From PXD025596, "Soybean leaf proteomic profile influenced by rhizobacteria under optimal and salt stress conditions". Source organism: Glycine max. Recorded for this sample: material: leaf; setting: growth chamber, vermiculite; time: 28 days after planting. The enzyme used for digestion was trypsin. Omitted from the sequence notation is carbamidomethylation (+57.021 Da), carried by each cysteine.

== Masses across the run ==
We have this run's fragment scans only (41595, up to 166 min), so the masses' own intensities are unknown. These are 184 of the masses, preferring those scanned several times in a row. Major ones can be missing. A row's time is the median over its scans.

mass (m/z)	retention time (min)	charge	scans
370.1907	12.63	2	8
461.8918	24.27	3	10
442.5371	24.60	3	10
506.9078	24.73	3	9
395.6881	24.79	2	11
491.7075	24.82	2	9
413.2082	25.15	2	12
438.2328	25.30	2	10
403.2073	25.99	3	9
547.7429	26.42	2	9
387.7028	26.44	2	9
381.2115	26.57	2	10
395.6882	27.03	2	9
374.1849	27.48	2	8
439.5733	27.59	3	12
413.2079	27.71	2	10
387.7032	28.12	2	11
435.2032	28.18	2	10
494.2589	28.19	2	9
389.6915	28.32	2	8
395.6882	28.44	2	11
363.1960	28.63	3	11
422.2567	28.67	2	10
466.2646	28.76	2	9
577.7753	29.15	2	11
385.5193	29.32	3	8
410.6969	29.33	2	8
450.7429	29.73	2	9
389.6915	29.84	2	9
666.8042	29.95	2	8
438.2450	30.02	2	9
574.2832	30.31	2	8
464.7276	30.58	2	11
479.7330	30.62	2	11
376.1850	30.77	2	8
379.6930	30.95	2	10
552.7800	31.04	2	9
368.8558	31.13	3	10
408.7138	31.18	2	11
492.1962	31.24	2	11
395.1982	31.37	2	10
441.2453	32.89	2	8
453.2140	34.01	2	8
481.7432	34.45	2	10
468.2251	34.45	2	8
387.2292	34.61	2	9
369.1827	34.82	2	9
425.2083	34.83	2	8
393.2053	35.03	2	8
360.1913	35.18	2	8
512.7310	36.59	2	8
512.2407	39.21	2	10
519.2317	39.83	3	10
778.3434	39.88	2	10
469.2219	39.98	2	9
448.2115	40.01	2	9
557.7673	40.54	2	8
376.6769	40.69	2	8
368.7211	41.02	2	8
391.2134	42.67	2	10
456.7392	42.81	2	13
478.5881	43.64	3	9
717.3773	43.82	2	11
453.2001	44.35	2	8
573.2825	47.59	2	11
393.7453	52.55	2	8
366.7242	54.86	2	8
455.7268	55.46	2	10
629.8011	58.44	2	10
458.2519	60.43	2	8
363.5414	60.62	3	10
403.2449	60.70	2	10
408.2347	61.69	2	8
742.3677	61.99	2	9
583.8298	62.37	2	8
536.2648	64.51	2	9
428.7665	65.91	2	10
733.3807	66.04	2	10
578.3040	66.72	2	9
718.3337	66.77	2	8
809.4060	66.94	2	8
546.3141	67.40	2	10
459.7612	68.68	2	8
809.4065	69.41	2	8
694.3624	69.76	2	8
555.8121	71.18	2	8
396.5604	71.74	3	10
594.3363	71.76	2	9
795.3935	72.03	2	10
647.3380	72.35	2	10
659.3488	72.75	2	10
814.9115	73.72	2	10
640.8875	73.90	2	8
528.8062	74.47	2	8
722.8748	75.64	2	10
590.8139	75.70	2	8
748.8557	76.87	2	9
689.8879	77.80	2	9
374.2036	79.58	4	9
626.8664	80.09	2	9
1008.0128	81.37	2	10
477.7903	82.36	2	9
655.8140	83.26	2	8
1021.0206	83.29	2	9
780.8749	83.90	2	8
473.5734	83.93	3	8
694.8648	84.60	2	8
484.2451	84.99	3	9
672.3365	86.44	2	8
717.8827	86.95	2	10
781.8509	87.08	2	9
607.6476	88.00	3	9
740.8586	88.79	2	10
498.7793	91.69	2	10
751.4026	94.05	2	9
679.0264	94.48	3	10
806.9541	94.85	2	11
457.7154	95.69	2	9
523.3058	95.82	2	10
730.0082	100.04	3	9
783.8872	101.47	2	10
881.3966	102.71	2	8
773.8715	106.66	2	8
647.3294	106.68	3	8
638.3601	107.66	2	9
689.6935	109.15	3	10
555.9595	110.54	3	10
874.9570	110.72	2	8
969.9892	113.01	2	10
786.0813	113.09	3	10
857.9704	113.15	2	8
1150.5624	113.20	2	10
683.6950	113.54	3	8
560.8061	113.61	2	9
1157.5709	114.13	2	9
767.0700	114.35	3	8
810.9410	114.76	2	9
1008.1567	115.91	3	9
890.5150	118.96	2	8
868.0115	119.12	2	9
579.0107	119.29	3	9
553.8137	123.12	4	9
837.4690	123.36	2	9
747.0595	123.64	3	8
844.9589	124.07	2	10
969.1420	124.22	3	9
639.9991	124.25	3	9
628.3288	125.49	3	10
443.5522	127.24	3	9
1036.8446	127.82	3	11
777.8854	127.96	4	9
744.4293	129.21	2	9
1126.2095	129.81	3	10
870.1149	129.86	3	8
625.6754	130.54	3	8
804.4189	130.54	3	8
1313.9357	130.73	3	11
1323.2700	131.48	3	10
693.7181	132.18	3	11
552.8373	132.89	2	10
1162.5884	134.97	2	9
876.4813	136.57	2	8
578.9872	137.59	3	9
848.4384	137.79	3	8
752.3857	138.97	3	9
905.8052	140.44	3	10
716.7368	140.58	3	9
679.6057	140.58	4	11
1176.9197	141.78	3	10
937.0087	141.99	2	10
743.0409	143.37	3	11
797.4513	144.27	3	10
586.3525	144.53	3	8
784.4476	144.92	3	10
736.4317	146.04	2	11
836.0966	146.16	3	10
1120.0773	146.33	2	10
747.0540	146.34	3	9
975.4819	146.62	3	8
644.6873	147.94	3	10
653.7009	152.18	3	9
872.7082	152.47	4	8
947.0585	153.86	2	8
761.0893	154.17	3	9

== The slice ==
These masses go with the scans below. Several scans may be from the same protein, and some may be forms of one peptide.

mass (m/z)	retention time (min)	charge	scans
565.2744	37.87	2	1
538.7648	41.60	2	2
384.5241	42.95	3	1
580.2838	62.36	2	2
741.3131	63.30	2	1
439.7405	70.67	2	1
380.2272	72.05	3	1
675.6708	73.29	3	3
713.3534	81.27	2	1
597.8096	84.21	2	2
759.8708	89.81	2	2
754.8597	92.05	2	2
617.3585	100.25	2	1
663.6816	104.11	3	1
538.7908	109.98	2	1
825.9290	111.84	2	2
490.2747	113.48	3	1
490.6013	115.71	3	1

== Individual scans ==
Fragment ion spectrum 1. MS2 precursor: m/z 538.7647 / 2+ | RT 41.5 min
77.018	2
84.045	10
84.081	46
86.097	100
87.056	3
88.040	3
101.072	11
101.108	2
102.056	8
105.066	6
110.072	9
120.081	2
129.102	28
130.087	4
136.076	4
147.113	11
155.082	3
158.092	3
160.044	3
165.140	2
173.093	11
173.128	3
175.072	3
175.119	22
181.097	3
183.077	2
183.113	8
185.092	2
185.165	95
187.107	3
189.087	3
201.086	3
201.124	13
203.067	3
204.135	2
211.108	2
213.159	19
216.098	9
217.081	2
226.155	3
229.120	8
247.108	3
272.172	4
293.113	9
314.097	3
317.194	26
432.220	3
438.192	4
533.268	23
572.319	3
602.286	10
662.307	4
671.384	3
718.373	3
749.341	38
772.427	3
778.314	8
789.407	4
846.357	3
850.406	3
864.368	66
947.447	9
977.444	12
Peak annotations: 84.045 [imm E-H2O], 86.097 [imm L/I], 88.040 [imm D], 102.056 [imm E], 158.092 [y1-NH3], 175.072 [internal-DS-CO], 175.119 [y1], 185.165 [a2], 189.087 [internal-SE-CO], 201.124 [internal-LD-CO], 203.067 [internal-DS], 213.159 [b2], 217.081 [internal-SE], 229.120 [internal-LD], 317.194 [y3], 432.220 [y4], 533.268 [y5], 662.307 [y6], 749.341 [y7], 846.357 [y8-H2O], 864.368 [y8], 977.444 [y9]
Peptide: VLDSETDAAR
ID confidence: confident, 99%

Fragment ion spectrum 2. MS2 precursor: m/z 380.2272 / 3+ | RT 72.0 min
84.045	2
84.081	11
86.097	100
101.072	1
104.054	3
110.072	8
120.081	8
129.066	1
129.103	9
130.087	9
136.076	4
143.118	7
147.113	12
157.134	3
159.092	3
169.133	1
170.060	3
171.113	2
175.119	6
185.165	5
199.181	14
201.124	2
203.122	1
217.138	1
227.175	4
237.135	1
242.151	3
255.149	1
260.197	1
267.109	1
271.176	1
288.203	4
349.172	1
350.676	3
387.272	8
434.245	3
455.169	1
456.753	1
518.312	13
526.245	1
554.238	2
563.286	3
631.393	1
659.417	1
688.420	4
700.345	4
Peak annotations: 84.045 [imm E-H2O], 84.081 [imm K-NH3], 86.097 [imm L/I], 104.054 [imm M], 110.072 [imm H], 129.103 [y1-H2O], 130.087 [y1-NH3], 147.113 [y1], 199.181 [a2], 227.175 [b2], 237.135 [internal-VH], 267.109 [internal-HE], 350.676 [y6²⁺], 434.245 [y4], 455.169 [internal-HEGM], 456.753 [y8²⁺], 563.286 [y5], 700.345 [y6]
Peptide: IILVHEGMVK
ID confidence: confident, 99%

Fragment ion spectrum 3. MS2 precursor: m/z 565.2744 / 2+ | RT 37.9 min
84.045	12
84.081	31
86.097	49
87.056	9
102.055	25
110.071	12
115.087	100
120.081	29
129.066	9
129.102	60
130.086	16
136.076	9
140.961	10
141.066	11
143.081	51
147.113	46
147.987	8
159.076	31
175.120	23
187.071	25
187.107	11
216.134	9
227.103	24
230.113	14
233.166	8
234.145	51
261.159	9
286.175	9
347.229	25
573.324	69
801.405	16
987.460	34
Peak annotations: 84.045 [imm E-H2O], 84.081 [imm K-NH3], 86.097 [imm L/I], 87.056 [imm N], 102.055 [imm E], 115.087 [a2], 129.066 [internal-AG], 129.102 [y1-H2O], 130.086 [y1-NH3], 143.081 [b2], 147.113 [y1], 159.076 [internal-GE-CO], 187.071 [internal-GE], 216.134 [y2-H2O], 227.103 [internal-PE], 234.145 [y2], 347.229 [y3], 573.324 [y5], 801.405 [y7]
Peptide: AAGENNPELSK
ID confidence: probable, 90%

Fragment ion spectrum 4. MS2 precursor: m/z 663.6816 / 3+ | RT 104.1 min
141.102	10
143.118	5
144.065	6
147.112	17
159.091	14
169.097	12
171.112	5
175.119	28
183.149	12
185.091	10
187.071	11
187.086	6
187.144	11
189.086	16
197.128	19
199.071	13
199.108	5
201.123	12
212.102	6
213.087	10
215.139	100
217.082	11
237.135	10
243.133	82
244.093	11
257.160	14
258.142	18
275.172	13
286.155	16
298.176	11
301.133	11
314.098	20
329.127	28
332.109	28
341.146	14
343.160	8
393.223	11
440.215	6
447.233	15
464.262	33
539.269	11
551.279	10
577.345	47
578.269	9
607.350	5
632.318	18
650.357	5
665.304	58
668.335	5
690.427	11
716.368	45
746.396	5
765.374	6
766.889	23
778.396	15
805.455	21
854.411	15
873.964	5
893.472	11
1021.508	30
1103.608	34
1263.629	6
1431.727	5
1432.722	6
Peak annotations: 147.112 [y1], 215.139 [a2], 243.133 [b2], 257.160 [y2-H2O], 258.142 [y2-NH3], 275.172 [y2], 329.127 [internal-PAC], 447.233 [y7²⁺], 551.279 [y4], 632.318 [y10²⁺], 650.357 [y5], 716.368 [y12²⁺], 765.374 [y6], 766.889 [y13²⁺], 873.964 [y15²⁺], 893.472 [y7], 1103.608 [y9], 1263.629 [y10], 1431.727 [y12], 1432.722 [y12+i]
Peptide: LELTTPACPIKDVFEQK
ID confidence: confident, 99%

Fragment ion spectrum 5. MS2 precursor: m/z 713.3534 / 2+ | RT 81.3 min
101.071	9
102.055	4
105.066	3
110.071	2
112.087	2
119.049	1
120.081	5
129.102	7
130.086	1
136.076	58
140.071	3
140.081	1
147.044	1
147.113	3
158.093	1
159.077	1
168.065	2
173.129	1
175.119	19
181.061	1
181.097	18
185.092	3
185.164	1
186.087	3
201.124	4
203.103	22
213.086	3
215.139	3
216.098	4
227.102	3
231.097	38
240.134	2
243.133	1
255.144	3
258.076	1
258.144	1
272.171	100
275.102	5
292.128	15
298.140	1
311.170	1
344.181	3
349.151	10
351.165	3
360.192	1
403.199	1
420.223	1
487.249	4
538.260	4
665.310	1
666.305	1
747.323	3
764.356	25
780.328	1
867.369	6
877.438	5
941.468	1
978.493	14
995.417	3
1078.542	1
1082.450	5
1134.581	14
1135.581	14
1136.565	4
Peak annotations: 101.071 [imm Q], 102.055 [imm E], 112.087 [imm R-NH3], 136.076 [imm Y], 158.093 [y1-NH3], 175.119 [y1], 240.134 [internal-GVT-H2O], 258.144 [internal-GVT], 275.102 [b2-NH3], 292.128 [b2], 298.140 [internal-PEA], 349.151 [b3], 538.260 [y4], 747.323 [y6-NH3], 764.356 [y6], 877.438 [y7], 941.468 [b9-H2O], 978.493 [y8], 1134.581 [y10], 1135.581 [y10+i]
Peptide: YQGVTIPEAYER
ID confidence: confident, 99%
Probably co-isolated: TELSQSDMFDPR (2+), giving 231.097 [b2], 272.171 [y2], 344.181 [b3], 665.310 [y5], 780.328 [y6], 867.369 [y7], 995.417 [y8], 1082.450 [y9]

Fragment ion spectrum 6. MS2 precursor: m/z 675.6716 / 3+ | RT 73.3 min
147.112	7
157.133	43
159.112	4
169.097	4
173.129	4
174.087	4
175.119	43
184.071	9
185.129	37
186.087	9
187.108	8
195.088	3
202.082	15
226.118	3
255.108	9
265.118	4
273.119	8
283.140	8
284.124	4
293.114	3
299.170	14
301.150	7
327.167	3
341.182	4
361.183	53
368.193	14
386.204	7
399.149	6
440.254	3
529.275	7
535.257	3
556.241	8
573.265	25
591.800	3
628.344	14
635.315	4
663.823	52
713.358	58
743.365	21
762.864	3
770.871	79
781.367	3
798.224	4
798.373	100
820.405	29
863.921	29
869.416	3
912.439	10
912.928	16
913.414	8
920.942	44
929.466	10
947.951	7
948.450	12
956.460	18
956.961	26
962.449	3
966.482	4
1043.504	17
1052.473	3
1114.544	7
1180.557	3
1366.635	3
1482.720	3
Peak annotations: 157.133 [a2], 159.112 [internal-SV-CO], 169.097 [internal-SV-H2O], 174.087 [internal-NS-CO], 175.119 [y1], 184.071 [internal-NS-H2O], 185.129 [b2], 186.087 [internal-AN], 187.108 [internal-SV], 202.082 [internal-NS], 226.118 [internal-PQ], 273.119 [y2-NH3], 283.140 [internal-NSV-H2O], 284.124 [internal-PDA], 299.170 [b3], 301.150 [internal-NSV], 361.183 [y3], 368.193 [b4-H2O], 386.204 [b4], 399.149 [internal-PDAD], 535.257 [y9²⁺], 556.241 [y5-NH3], 573.265 [y5], 591.800 [y10²⁺], 635.315 [y11²⁺], 663.823 [y12²⁺], 713.358 [y13²⁺], 770.871 [y14²⁺], 798.373 [y7], 820.405 [y15²⁺], 863.921 [y16²⁺], 912.439 [y17-NH3²⁺], 920.942 [y17²⁺], 947.951 [y18-NH3²⁺], 948.450 [y18-NH3²⁺+i], 956.460 [y18²⁺], 956.961 [y18²⁺+i], 1052.473 [y9-NH3]
Peptide: LANSVDVGSLRDPQPDADR
ID confidence: confident, 99%

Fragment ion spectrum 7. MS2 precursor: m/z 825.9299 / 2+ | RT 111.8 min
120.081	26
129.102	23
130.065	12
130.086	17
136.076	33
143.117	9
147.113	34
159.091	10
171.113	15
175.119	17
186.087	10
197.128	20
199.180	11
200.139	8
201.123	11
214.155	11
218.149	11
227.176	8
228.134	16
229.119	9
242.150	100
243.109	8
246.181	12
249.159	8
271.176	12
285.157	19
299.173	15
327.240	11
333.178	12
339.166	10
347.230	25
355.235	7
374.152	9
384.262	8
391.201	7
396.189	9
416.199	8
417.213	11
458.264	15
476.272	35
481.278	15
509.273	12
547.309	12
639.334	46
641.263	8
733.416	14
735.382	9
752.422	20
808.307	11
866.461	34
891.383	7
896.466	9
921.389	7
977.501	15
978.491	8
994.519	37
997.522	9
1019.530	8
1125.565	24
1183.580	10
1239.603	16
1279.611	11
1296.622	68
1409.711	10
Peak annotations: 129.102 [y1-H2O], 130.086 [y1-NH3], 136.076 [imm Y], 143.117 [internal-GI-CO], 147.113 [y1], 171.113 [internal-GI], 199.180 [internal-IL-CO], 200.139 [internal-NL-CO], 201.123 [internal-TV], 214.155 [a3], 227.176 [internal-IL], 228.134 [internal-NL], 242.150 [b3], 243.109 [internal-QN], 246.181 [y2], 285.157 [internal-LGN], 327.240 [a4], 347.230 [y3], 355.235 [b4], 374.152 [internal-NMQ], 391.201 [internal-NLY], 416.199 [internal-LGNM], 458.264 [y4-H2O], 476.272 [y4], 509.273 [b6-NH3], 639.334 [y5], 752.422 [y6], 866.461 [y7], 977.501 [y8-NH3], 994.519 [y8], 1125.565 [y9], 1239.603 [y10], 1296.622 [y11], 1409.711 [y12]
Peptide: AGILGNMQNLYETVK
ID confidence: confident, 99%

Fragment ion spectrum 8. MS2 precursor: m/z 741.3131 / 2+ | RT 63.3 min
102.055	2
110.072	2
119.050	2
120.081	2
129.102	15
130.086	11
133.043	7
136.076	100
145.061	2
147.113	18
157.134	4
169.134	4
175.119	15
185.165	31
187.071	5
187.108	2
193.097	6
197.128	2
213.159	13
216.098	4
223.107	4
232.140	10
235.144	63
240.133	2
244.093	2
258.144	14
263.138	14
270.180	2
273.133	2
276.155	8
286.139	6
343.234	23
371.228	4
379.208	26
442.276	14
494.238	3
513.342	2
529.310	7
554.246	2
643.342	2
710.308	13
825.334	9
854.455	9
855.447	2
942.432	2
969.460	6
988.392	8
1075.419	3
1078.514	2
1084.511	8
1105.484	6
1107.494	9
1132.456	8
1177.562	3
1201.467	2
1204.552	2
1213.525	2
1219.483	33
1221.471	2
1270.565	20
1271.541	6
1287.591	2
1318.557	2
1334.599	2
Peak annotations: 102.055 [imm E], 120.081 [imm F], 136.076 [imm Y], 145.061 [internal-SG], 175.119 [y1], 187.108 [internal-VS], 235.144 [a2], 263.138 [b2], 379.208 [y3], 494.238 [y4], 710.308 [y6], 825.334 [y7], 988.392 [b9], 1075.419 [y9], 1132.456 [y10], 1201.467 [y11-H2O], 1219.483 [y11], 1318.557 [y12]
Peptide: YVSGSYDSEDGFR
ID confidence: confident, 99%
Probably co-isolated: VLGEDDNPNSPIGR (2+), giving 213.159 [b2], 232.140 [y2], 270.180 [b3], 442.276 [y4], 529.310 [y5], 1270.565 [y12]

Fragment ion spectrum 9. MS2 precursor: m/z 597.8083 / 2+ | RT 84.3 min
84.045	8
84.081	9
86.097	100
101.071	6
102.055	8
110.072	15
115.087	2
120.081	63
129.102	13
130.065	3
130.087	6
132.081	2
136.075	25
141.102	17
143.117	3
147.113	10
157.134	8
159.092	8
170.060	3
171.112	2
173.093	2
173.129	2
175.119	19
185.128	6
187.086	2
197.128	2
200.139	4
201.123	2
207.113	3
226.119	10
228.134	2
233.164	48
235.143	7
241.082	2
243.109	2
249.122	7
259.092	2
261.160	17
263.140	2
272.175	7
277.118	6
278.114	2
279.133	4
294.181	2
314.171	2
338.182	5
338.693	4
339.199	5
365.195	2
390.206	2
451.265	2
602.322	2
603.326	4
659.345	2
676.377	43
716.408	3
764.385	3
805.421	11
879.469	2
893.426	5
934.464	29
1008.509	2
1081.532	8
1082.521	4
Peak annotations: 84.045 [imm E-H2O], 86.097 [imm L/I], 101.071 [imm Q], 102.055 [imm E], 120.081 [imm F], 136.075 [imm Y], 175.119 [y1], 226.119 [internal-PQ], 233.164 [a2], 241.082 [internal-EE-H2O], 249.122 [internal-FE-CO], 259.092 [internal-EE], 261.160 [b2], 277.118 [internal-FE], 338.182 [y2], 338.693 [y5²⁺], 390.206 [b3], 451.265 [y3], 659.345 [y5-NH3], 676.377 [y5], 805.421 [y6], 934.464 [y7], 1081.532 [y8]
Peptide: LFEEPQIYR
ID confidence: probable, 90%

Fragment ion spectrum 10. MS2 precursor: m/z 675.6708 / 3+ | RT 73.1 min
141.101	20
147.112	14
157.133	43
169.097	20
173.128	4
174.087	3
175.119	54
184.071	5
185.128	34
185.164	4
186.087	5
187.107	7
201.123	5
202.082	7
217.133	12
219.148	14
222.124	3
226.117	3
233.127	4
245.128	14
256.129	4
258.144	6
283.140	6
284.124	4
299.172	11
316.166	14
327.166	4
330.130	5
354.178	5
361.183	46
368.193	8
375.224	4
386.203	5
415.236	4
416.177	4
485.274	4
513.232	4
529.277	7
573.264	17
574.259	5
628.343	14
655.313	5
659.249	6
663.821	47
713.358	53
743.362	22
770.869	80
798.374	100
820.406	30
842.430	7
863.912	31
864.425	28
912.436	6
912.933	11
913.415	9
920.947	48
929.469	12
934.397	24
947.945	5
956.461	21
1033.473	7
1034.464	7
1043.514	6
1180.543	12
Same precursor as scan 6 and at about the same time. The peaks in common include that scan's y7, y12²⁺, y13²⁺, y14²⁺, y15²⁺, y16²⁺, y17²⁺ and y18²⁺.
Peak annotations: 157.133 [a2], 169.097 [internal-SV-H2O], 173.128 [internal-SL-CO], 174.087 [internal-NS-CO], 175.119 [y1], 184.071 [internal-NS-H2O], 185.128 [b2], 186.087 [internal-AN], 187.107 [internal-SV], 201.123 [internal-SL], 202.082 [internal-NS], 226.117 [internal-PQ], 258.144 [internal-GSL], 284.124 [internal-PDA], 299.172 [b3], 361.183 [y3], 368.193 [b4-H2O], 386.203 [b4], 416.177 [internal-NSVD], 485.274 [b5], 573.264 [y5], 655.313 [y12-NH3²⁺], 663.821 [y12²⁺], 713.358 [y13²⁺], 770.869 [y14²⁺], 798.374 [y7], 820.406 [y15²⁺], 863.912 [y16²⁺], 912.436 [y17-NH3²⁺], 912.933 [y17-NH3²⁺+i], 920.947 [y17²⁺], 947.945 [y18-NH3²⁺], 956.461 [y18²⁺]
Peptide: LANSVDVGSLRDPQPDADR
ID confidence: confident, 99%

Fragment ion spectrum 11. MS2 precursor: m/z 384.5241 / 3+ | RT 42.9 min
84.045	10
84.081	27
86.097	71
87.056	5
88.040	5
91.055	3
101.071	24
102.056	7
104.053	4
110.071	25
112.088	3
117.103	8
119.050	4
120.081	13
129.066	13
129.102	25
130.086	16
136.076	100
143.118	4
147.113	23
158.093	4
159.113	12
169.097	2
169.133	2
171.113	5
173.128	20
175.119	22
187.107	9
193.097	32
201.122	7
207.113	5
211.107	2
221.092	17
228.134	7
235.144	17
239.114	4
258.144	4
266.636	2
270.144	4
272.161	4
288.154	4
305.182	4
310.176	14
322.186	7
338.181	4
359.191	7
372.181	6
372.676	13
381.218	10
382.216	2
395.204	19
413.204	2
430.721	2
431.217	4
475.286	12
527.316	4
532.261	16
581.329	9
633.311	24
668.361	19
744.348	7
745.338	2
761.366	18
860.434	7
Peak annotations: 84.045 [imm Q-NH3], 101.071 [a2], 110.071 [imm H], 112.088 [imm R-NH3], 129.066 [b2], 136.076 [imm Y], 158.093 [y1-NH3], 175.119 [y1], 266.636 [y4²⁺], 338.181 [y2], 372.181 [y6-H2O²⁺], 372.676 [y6-NH3²⁺], 395.204 [y3], 430.721 [y7²⁺], 532.261 [y4], 633.311 [y5], 744.348 [y6-NH3], 761.366 [y6], 860.434 [y7]
Peptide: AGYVQTHGYR
ID confidence: confident, 99%

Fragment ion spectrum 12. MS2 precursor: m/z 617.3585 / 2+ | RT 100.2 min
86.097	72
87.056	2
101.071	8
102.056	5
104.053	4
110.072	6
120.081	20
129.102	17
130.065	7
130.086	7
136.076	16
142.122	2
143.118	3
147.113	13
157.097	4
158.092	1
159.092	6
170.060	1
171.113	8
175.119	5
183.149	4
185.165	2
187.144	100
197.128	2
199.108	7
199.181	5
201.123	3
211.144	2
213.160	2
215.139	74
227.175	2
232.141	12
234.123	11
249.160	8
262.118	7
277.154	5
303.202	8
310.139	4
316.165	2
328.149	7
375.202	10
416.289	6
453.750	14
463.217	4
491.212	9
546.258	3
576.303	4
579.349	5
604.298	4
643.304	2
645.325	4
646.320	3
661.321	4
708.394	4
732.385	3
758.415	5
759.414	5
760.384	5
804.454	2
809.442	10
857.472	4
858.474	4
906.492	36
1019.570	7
Peak annotations: 86.097 [imm L/I], 102.056 [imm E], 129.102 [y1-H2O], 130.086 [y1-NH3], 136.076 [imm Y], 143.118 [internal-LG-CO], 147.113 [y1], 157.097 [internal-GV], 171.113 [internal-LG], 183.149 [internal-IP-CO], 187.144 [a2], 197.128 [b2-H2O], 199.108 [internal-PT], 199.181 [internal-II-CO], 211.144 [internal-IP], 215.139 [b2], 227.175 [internal-II], 249.160 [internal-YL-CO], 277.154 [internal-YL], 303.202 [y3], 310.139 [internal-PTE-H2O], 328.149 [internal-PTE], 416.289 [y4], 453.750 [y8²⁺], 463.217 [internal-EYLG], 491.212 [internal-PTEY], 579.349 [y5], 604.298 [internal-PTEYL], 661.321 [internal-PTEYLG], 708.394 [y6], 809.442 [y7], 906.492 [y8], 1019.570 [y9]
Peptide: TIIPTEYLGVK
ID confidence: confident, 99%

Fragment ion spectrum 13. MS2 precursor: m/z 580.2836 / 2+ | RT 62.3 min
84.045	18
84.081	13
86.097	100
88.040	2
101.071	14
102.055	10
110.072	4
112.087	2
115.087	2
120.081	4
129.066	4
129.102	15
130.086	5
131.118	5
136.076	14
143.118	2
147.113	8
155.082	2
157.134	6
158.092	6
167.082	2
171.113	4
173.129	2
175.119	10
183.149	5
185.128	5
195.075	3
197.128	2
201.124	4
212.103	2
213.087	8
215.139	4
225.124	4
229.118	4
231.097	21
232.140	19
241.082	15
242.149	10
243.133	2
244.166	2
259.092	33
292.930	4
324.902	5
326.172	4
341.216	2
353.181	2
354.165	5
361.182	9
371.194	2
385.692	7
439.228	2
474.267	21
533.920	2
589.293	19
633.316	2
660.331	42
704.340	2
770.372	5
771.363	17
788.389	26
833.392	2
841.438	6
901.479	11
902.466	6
Peak annotations: 84.045 [imm E-H2O], 86.097 [imm L/I], 88.040 [imm D], 101.071 [imm Q], 102.055 [a1], 112.087 [imm R-NH3], 158.092 [y1-NH3], 175.119 [y1], 201.124 [internal-DL-CO], 215.139 [internal-EI-CO], 225.124 [internal-EI-H2O], 229.118 [internal-DL], 231.097 [a2], 232.140 [y2], 241.082 [b2-H2O], 242.149 [internal-IQ], 243.133 [internal-EI], 259.092 [b2], 353.181 [internal-EIQ-H2O], 354.165 [b3-H2O], 361.182 [y3], 371.194 [internal-EIQ], 385.692 [y7-H2O²⁺], 474.267 [y4], 589.293 [y5], 660.331 [y6], 770.372 [y7-H2O], 771.363 [y7-NH3], 788.389 [y7], 901.479 [y8]
Peptide: EEIQADLEGR
ID confidence: confident, 99%

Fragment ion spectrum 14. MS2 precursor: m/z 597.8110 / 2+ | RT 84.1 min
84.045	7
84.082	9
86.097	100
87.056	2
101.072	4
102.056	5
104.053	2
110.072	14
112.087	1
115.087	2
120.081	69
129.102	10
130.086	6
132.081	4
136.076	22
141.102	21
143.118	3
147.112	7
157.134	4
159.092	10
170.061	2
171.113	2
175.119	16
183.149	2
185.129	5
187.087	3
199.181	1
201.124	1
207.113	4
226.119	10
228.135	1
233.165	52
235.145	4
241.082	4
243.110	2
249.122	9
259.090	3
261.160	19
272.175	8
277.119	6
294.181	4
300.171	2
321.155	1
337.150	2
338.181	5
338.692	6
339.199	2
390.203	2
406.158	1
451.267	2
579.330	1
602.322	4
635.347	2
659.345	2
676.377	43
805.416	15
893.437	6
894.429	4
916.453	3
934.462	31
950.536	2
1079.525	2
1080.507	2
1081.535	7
The same precursor as scan 9 and at about the same time. Shared peaks include that scan's y1, y2, y3, y5, y5²⁺, y6, y7 and y8.
Peak annotations: 84.045 [imm E-H2O], 86.097 [imm L/I], 101.072 [imm Q], 102.056 [imm E], 112.087 [imm R-NH3], 120.081 [imm F], 136.076 [imm Y], 175.119 [y1], 226.119 [internal-PQ], 233.165 [a2], 241.082 [internal-EE-H2O], 249.122 [internal-FE-CO], 259.090 [internal-EE], 261.160 [b2], 277.119 [internal-FE], 321.155 [y2-NH3], 338.181 [y2], 338.692 [y5²⁺], 390.203 [b3], 406.158 [internal-FEE], 451.267 [y3], 579.330 [y4], 659.345 [y5-NH3], 676.377 [y5], 805.416 [y6], 916.453 [y7-H2O], 934.462 [y7], 1081.535 [y8]
Peptide: LFEEPQIYR
ID confidence: confident, 99%

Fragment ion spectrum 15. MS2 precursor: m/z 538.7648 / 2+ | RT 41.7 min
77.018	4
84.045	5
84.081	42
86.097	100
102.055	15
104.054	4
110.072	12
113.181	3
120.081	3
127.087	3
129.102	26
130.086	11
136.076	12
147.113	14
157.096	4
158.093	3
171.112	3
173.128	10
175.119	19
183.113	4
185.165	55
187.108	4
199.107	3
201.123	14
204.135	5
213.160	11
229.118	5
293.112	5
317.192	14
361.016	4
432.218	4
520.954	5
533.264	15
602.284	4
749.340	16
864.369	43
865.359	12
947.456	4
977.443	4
The same precursor as scan 1 and at about the same time. Shared peaks include scan 1's b2, y1, y3, y4, y5, y7, y8 and y9.
Peak annotations: 84.045 [imm E-H2O], 86.097 [imm L/I], 102.055 [imm E], 158.093 [y1-NH3], 175.119 [y1], 185.165 [a2], 201.123 [internal-LD-CO], 213.160 [b2], 229.118 [internal-LD], 317.192 [y3], 432.218 [y4], 533.264 [y5], 749.340 [y7], 864.369 [y8], 977.443 [y9]
Peptide: VLDSETDAAR
ID confidence: confident, 99%

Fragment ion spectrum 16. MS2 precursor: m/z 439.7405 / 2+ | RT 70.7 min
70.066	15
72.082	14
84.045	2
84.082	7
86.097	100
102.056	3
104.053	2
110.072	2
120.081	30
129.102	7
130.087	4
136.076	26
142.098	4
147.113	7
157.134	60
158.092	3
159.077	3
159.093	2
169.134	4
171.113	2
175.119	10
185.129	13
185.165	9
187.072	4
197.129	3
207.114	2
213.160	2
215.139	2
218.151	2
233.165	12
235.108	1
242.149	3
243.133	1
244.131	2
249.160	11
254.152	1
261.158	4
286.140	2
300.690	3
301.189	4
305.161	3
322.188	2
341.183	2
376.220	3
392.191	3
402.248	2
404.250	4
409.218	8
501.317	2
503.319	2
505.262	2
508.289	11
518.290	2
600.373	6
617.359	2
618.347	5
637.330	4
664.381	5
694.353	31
Peak annotations: 72.082 [imm V], 84.045 [imm E-H2O], 86.097 [imm L/I], 102.056 [imm E], 120.081 [imm F], 157.134 [a2], 158.092 [y1-NH3], 159.077 [internal-GE-CO], 171.113 [internal-LG], 175.119 [y1], 185.129 [b2], 187.072 [internal-GE], 207.114 [internal-SF-CO], 235.108 [internal-SF], 242.149 [b3], 286.140 [internal-GEV], 305.161 [y2-NH3], 322.188 [y2], 392.191 [y3-NH3], 409.218 [y3], 508.289 [y4], 637.330 [y5], 694.353 [y6]
Peptide: ALGEVSFR
ID confidence: confident, 99%

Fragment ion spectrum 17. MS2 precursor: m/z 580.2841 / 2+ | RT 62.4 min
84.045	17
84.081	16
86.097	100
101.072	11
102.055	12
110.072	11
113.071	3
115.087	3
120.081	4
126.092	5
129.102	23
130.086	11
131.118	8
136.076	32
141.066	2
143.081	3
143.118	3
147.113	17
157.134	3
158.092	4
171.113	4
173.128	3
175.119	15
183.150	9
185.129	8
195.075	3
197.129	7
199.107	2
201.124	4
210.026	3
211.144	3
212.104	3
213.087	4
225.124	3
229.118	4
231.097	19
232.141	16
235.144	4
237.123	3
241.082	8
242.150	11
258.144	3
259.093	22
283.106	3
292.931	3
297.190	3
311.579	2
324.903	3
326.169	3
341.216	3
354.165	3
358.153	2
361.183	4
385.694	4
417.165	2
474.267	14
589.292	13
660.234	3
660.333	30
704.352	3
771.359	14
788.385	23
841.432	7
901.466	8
The same precursor as scan 13 and at about the same time. Recurring here: scan 13's y1, y2, y3, y4, y5, y6, y7 and y8.
Peak annotations: 84.045 [imm E-H2O], 86.097 [imm L/I], 101.072 [imm Q], 102.055 [a1], 158.092 [y1-NH3], 175.119 [y1], 201.124 [internal-DL-CO], 229.118 [internal-DL], 231.097 [a2], 232.141 [y2], 241.082 [b2-H2O], 242.150 [internal-IQ], 259.093 [b2], 354.165 [b3-H2O], 361.183 [y3], 385.694 [y7-H2O²⁺], 474.267 [y4], 589.292 [y5], 660.333 [y6], 771.359 [y7-NH3], 788.385 [y7], 901.466 [y8]
Peptide: EEIQADLEGR
ID confidence: confident, 99%

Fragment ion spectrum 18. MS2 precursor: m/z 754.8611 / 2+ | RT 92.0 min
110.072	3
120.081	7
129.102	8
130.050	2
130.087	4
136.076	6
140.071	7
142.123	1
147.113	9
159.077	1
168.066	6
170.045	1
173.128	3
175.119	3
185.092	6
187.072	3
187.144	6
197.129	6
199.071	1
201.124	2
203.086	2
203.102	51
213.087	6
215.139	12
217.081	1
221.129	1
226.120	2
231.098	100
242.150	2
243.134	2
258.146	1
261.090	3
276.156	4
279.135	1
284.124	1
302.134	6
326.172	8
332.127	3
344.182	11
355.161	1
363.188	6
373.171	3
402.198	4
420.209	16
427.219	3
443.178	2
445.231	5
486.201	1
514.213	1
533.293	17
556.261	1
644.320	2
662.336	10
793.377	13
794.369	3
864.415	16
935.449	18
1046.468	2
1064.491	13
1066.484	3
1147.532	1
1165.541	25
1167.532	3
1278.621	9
Peak annotations: 129.102 [y1-H2O], 130.087 [y1-NH3], 147.113 [y1], 187.144 [internal-IT-CO], 197.129 [internal-IT-H2O], 199.071 [internal-SE-H2O], 203.086 [internal-AM], 203.102 [a2], 213.087 [b2-H2O], 215.139 [internal-IT], 217.081 [internal-SE], 231.098 [b2], 243.134 [internal-EI], 258.146 [y2-H2O], 261.090 [internal-ME], 276.156 [y2], 284.124 [internal-TEA-H2O], 302.134 [internal-TEA], 326.172 [b3-H2O], 332.127 [internal-AME], 344.182 [b3], 363.188 [y3], 373.171 [internal-TEAA], 402.198 [y4-H2O], 420.209 [y4], 427.219 [b4-H2O], 445.231 [b4], 533.293 [y5], 556.261 [b5-H2O], 644.320 [y6-H2O], 662.336 [y6], 793.377 [y7], 864.415 [y8], 935.449 [y9], 1064.491 [y10], 1147.532 [y11-H2O], 1165.541 [y11], 1278.621 [y12]
Peptide: TEITEAAMELGSEK
ID confidence: confident, 99%

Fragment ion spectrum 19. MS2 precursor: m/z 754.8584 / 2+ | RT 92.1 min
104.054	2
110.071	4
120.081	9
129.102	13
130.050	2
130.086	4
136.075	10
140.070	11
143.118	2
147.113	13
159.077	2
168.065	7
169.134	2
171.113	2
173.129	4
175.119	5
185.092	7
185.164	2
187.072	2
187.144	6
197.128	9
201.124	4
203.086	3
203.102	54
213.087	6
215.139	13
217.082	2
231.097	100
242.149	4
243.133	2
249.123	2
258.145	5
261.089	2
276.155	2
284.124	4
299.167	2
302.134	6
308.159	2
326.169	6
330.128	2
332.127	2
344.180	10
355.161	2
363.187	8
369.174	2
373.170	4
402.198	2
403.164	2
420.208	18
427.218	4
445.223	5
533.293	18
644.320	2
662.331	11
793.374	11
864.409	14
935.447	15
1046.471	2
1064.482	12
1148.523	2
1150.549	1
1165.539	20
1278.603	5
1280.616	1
The same precursor as scan 18 and at about the same time. Recurring here: scan 18's y4, y5, y6, y7, y8, y9, y10 and y11.
Peak annotations: 104.054 [imm M], 129.102 [y1-H2O], 130.086 [y1-NH3], 143.118 [internal-LG-CO], 147.113 [y1], 171.113 [internal-LG], 187.144 [internal-IT-CO], 197.128 [internal-IT-H2O], 203.086 [internal-AM], 203.102 [a2], 213.087 [b2-H2O], 215.139 [internal-IT], 217.082 [internal-SE], 231.097 [b2], 243.133 [internal-EI], 258.145 [y2-H2O], 261.089 [internal-ME], 276.155 [y2], 284.124 [internal-TEA-H2O], 302.134 [internal-TEA], 326.169 [b3-H2O], 332.127 [internal-AME], 344.180 [b3], 363.187 [y3], 373.170 [internal-TEAA], 402.198 [y4-H2O], 403.164 [internal-EAAM], 420.208 [y4], 427.218 [b4-H2O], 445.223 [b4], 533.293 [y5], 644.320 [y6-H2O], 662.331 [y6], 793.374 [y7], 864.409 [y8], 935.447 [y9], 1046.471 [y10-H2O], 1064.482 [y10], 1148.523 [y11-NH3], 1165.539 [y11]
Peptide: TEITEAAMELGSEK
ID confidence: confident, 99%

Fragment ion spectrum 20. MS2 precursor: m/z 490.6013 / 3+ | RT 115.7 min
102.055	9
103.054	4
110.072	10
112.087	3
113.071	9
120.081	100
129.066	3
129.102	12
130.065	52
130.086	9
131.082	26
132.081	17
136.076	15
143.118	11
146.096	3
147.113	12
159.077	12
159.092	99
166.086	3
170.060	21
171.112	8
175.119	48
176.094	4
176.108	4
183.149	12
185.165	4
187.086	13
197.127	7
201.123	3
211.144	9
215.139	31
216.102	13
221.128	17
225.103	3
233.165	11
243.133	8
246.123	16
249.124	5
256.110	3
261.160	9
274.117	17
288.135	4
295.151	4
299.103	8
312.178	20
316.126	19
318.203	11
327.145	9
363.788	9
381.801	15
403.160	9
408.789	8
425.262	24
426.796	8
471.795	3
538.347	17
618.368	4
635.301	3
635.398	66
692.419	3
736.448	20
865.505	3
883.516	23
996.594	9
Peak annotations: 102.055 [imm E], 110.072 [imm H], 112.087 [imm R-NH3], 120.081 [imm F], 131.082 [a2], 159.077 [b2], 159.092 [imm W], 175.119 [y1], 183.149 [internal-PL-CO], 211.144 [internal-PL], 215.139 [internal-EI-CO], 221.128 [internal-FT-CO], 233.165 [internal-IF-CO], 243.133 [internal-EI], 246.123 [internal-SW-CO], 249.124 [internal-FT], 256.110 [internal-SW-H2O], 261.160 [internal-IF], 274.117 [internal-SW], 295.151 [y2-NH3], 312.178 [y2], 318.203 [y5²⁺], 327.145 [b3-H2O], 403.160 [internal-SWE], 425.262 [y3], 538.347 [y4], 618.368 [y5-NH3], 635.398 [y5], 736.448 [y6], 865.505 [y7-H2O], 883.516 [y7], 996.594 [y8]
Peptide: ASWEIFTPLLHR
ID confidence: confident, 99%

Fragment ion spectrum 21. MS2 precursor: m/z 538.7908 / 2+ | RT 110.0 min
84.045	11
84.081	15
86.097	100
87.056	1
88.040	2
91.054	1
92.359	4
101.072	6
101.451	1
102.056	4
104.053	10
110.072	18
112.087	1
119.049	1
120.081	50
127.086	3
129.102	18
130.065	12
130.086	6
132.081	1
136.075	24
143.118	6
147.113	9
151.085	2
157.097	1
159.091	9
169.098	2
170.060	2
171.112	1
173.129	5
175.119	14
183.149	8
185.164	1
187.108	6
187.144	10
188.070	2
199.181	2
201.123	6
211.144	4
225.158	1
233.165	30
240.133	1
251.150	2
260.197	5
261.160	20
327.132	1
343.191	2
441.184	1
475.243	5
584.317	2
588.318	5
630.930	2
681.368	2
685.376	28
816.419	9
Peak annotations: 86.097 [imm L/I], 87.056 [imm N], 104.053 [imm M], 112.087 [imm R-NH3], 120.081 [imm F], 159.091 [imm W], 175.119 [y1], 183.149 [internal-PL-CO], 211.144 [internal-PL], 233.165 [a2], 261.160 [b2], 343.191 [y5²⁺], 475.243 [y3], 588.318 [y4], 685.376 [y5], 816.419 [y6]
Peptide: LFMPLWNR
ID confidence: probable, 95%

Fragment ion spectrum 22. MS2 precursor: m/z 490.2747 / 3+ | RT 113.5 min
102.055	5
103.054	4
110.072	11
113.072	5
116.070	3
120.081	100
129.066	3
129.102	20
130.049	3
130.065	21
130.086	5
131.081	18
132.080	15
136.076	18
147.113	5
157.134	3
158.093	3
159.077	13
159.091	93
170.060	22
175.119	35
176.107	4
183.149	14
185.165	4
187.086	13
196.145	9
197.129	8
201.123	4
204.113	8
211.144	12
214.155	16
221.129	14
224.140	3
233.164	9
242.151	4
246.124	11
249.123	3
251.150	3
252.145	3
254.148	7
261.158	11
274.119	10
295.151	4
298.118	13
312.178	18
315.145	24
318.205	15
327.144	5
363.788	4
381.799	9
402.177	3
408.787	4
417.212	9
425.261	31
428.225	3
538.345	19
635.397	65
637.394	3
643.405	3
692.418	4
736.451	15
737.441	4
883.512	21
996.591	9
Peak annotations: 110.072 [imm H], 120.081 [imm F], 131.081 [a2], 158.093 [y1-NH3], 159.077 [b2], 159.091 [imm W], 175.119 [y1], 183.149 [internal-PL-CO], 211.144 [internal-PL], 214.155 [internal-QI-CO], 221.129 [internal-FT-CO], 233.164 [internal-IF-CO], 242.151 [internal-QI], 246.124 [internal-SW-CO], 249.123 [internal-FT], 251.150 [internal-LH], 261.158 [internal-IF], 274.119 [internal-SW], 295.151 [y2-NH3], 312.178 [y2], 315.145 [internal-WQ], 318.205 [y5²⁺], 327.144 [b3-H2O], 402.177 [internal-SWQ], 425.261 [y3], 538.345 [y4], 635.397 [y5], 736.451 [y6], 883.512 [y7], 996.591 [y8]
Peptide: ASWQIFTPLLHR
ID confidence: confident, 99%

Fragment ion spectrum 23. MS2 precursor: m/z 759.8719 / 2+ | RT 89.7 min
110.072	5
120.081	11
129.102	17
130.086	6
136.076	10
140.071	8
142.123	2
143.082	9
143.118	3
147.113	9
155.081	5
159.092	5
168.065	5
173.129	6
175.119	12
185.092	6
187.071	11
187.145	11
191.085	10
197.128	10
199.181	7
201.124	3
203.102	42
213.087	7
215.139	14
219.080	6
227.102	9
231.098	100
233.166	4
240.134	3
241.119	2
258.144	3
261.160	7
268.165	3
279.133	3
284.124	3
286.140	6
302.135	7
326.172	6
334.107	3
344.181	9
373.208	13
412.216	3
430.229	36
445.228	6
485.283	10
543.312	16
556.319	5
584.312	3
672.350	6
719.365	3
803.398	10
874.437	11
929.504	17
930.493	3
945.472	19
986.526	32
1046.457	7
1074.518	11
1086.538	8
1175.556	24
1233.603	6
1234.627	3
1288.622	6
Peak annotations: 129.102 [y1-H2O], 130.086 [y1-NH3], 143.082 [internal-AA], 147.113 [y1], 155.081 [internal-GP], 187.145 [internal-IT-CO], 197.128 [internal-IT-H2O], 203.102 [a2], 213.087 [b2-H2O], 215.139 [internal-IT], 227.102 [internal-PE], 231.098 [b2], 258.144 [y2-H2O], 268.165 [internal-LGP], 284.124 [internal-GPE], 302.135 [internal-TEA], 326.172 [b3-H2O], 344.181 [b3], 373.208 [y3], 412.216 [y4-H2O], 430.229 [y4], 445.228 [b4], 543.312 [y5], 672.350 [y6], 803.398 [y7], 874.437 [y8], 945.472 [y9], 1074.518 [y10], 1175.556 [y11]
Peptide: TEITEAAMELGPEK
ID confidence: confident, 99%

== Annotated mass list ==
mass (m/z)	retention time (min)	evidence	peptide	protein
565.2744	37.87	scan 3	AAGENNPELSK	Transmembrane protein 214-A (I1KRS9)
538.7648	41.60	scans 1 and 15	VLDSETDAAR	Transmembrane protein 214-A (I1KRS9)
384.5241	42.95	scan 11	AGYVQTHGYR	a variant or close relative of G6PDH2
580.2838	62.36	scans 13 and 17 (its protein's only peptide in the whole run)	EEIQADLEGR	Uncharacterized protein (A0A0R0HCA5) (rests on one peptide)
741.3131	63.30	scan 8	YVSGSYDSEDGFR	G6PDH2
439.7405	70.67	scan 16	ALGEVSFR	Fe-S cluster assembly factor HCF101, chloroplastic (A0A368UJC9)
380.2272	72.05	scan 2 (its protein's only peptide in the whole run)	IILVHEGMVK	ABC-type xenobiotic transporter (I1M1I0) (rests on one peptide)
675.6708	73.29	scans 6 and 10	LANSVDVGSLRDPQPDADR	Cytochrome b-c1 complex subunit Rieske, mitochondrial (I1JCZ8)
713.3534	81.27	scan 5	YQGVTIPEAYER	G6PDH2
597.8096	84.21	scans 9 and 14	LFEEPQIYR	G6PDH2
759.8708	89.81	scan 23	TEITEAAMELGPEK	Nucleoid-associated protein (I1LT58)
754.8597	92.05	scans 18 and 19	TEITEAAMELGSEK	a variant or close relative of Nucleoid-associated protein (I1LT58)
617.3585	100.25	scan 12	TIIPTEYLGVK	Fe-S cluster assembly factor HCF101, chloroplastic (A0A368UJC9)
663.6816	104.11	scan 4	LELTTPACPIKDVFEQK	Fe-S cluster assembly factor HCF101, chloroplastic (A0A368UJC9)
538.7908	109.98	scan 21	LFMPLWNR	a variant or close relative of G6PDH2
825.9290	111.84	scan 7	AGILGNMQNLYETVK	Nucleoid-associated protein (I1LT58)
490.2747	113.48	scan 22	ASWQIFTPLLHR	G6PDH2
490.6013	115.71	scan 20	ASWEIFTPLLHR	G6PDH2 (or a close relative)

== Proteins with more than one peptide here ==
- Scans 1, 3 and 15: 2 peptides of Transmembrane protein 214-A (LOC100795409, I1KRS9). These scans cover residues 448-458 and 527-536 of its 599 residues.
- Scans 4, 12 and 16: 3 peptides of Fe-S cluster assembly factor HCF101, chloroplastic (LOC100781396, A0A368UJC9). These scans cover residues 115-139 and 241-251 of its 533 residues.
- Scans 5, 8, 9, 11, 14, 20, 21 and 22: 7 peptides of Glucose-6-phosphate 1-dehydrogenase (G6PDH2, F8SMC3) or of its close relatives.
- Scans 7, 18, 19 and 23: 3 peptides of Nucleoid-associated protein (LOC100782796, I1LT58) or of its close relatives.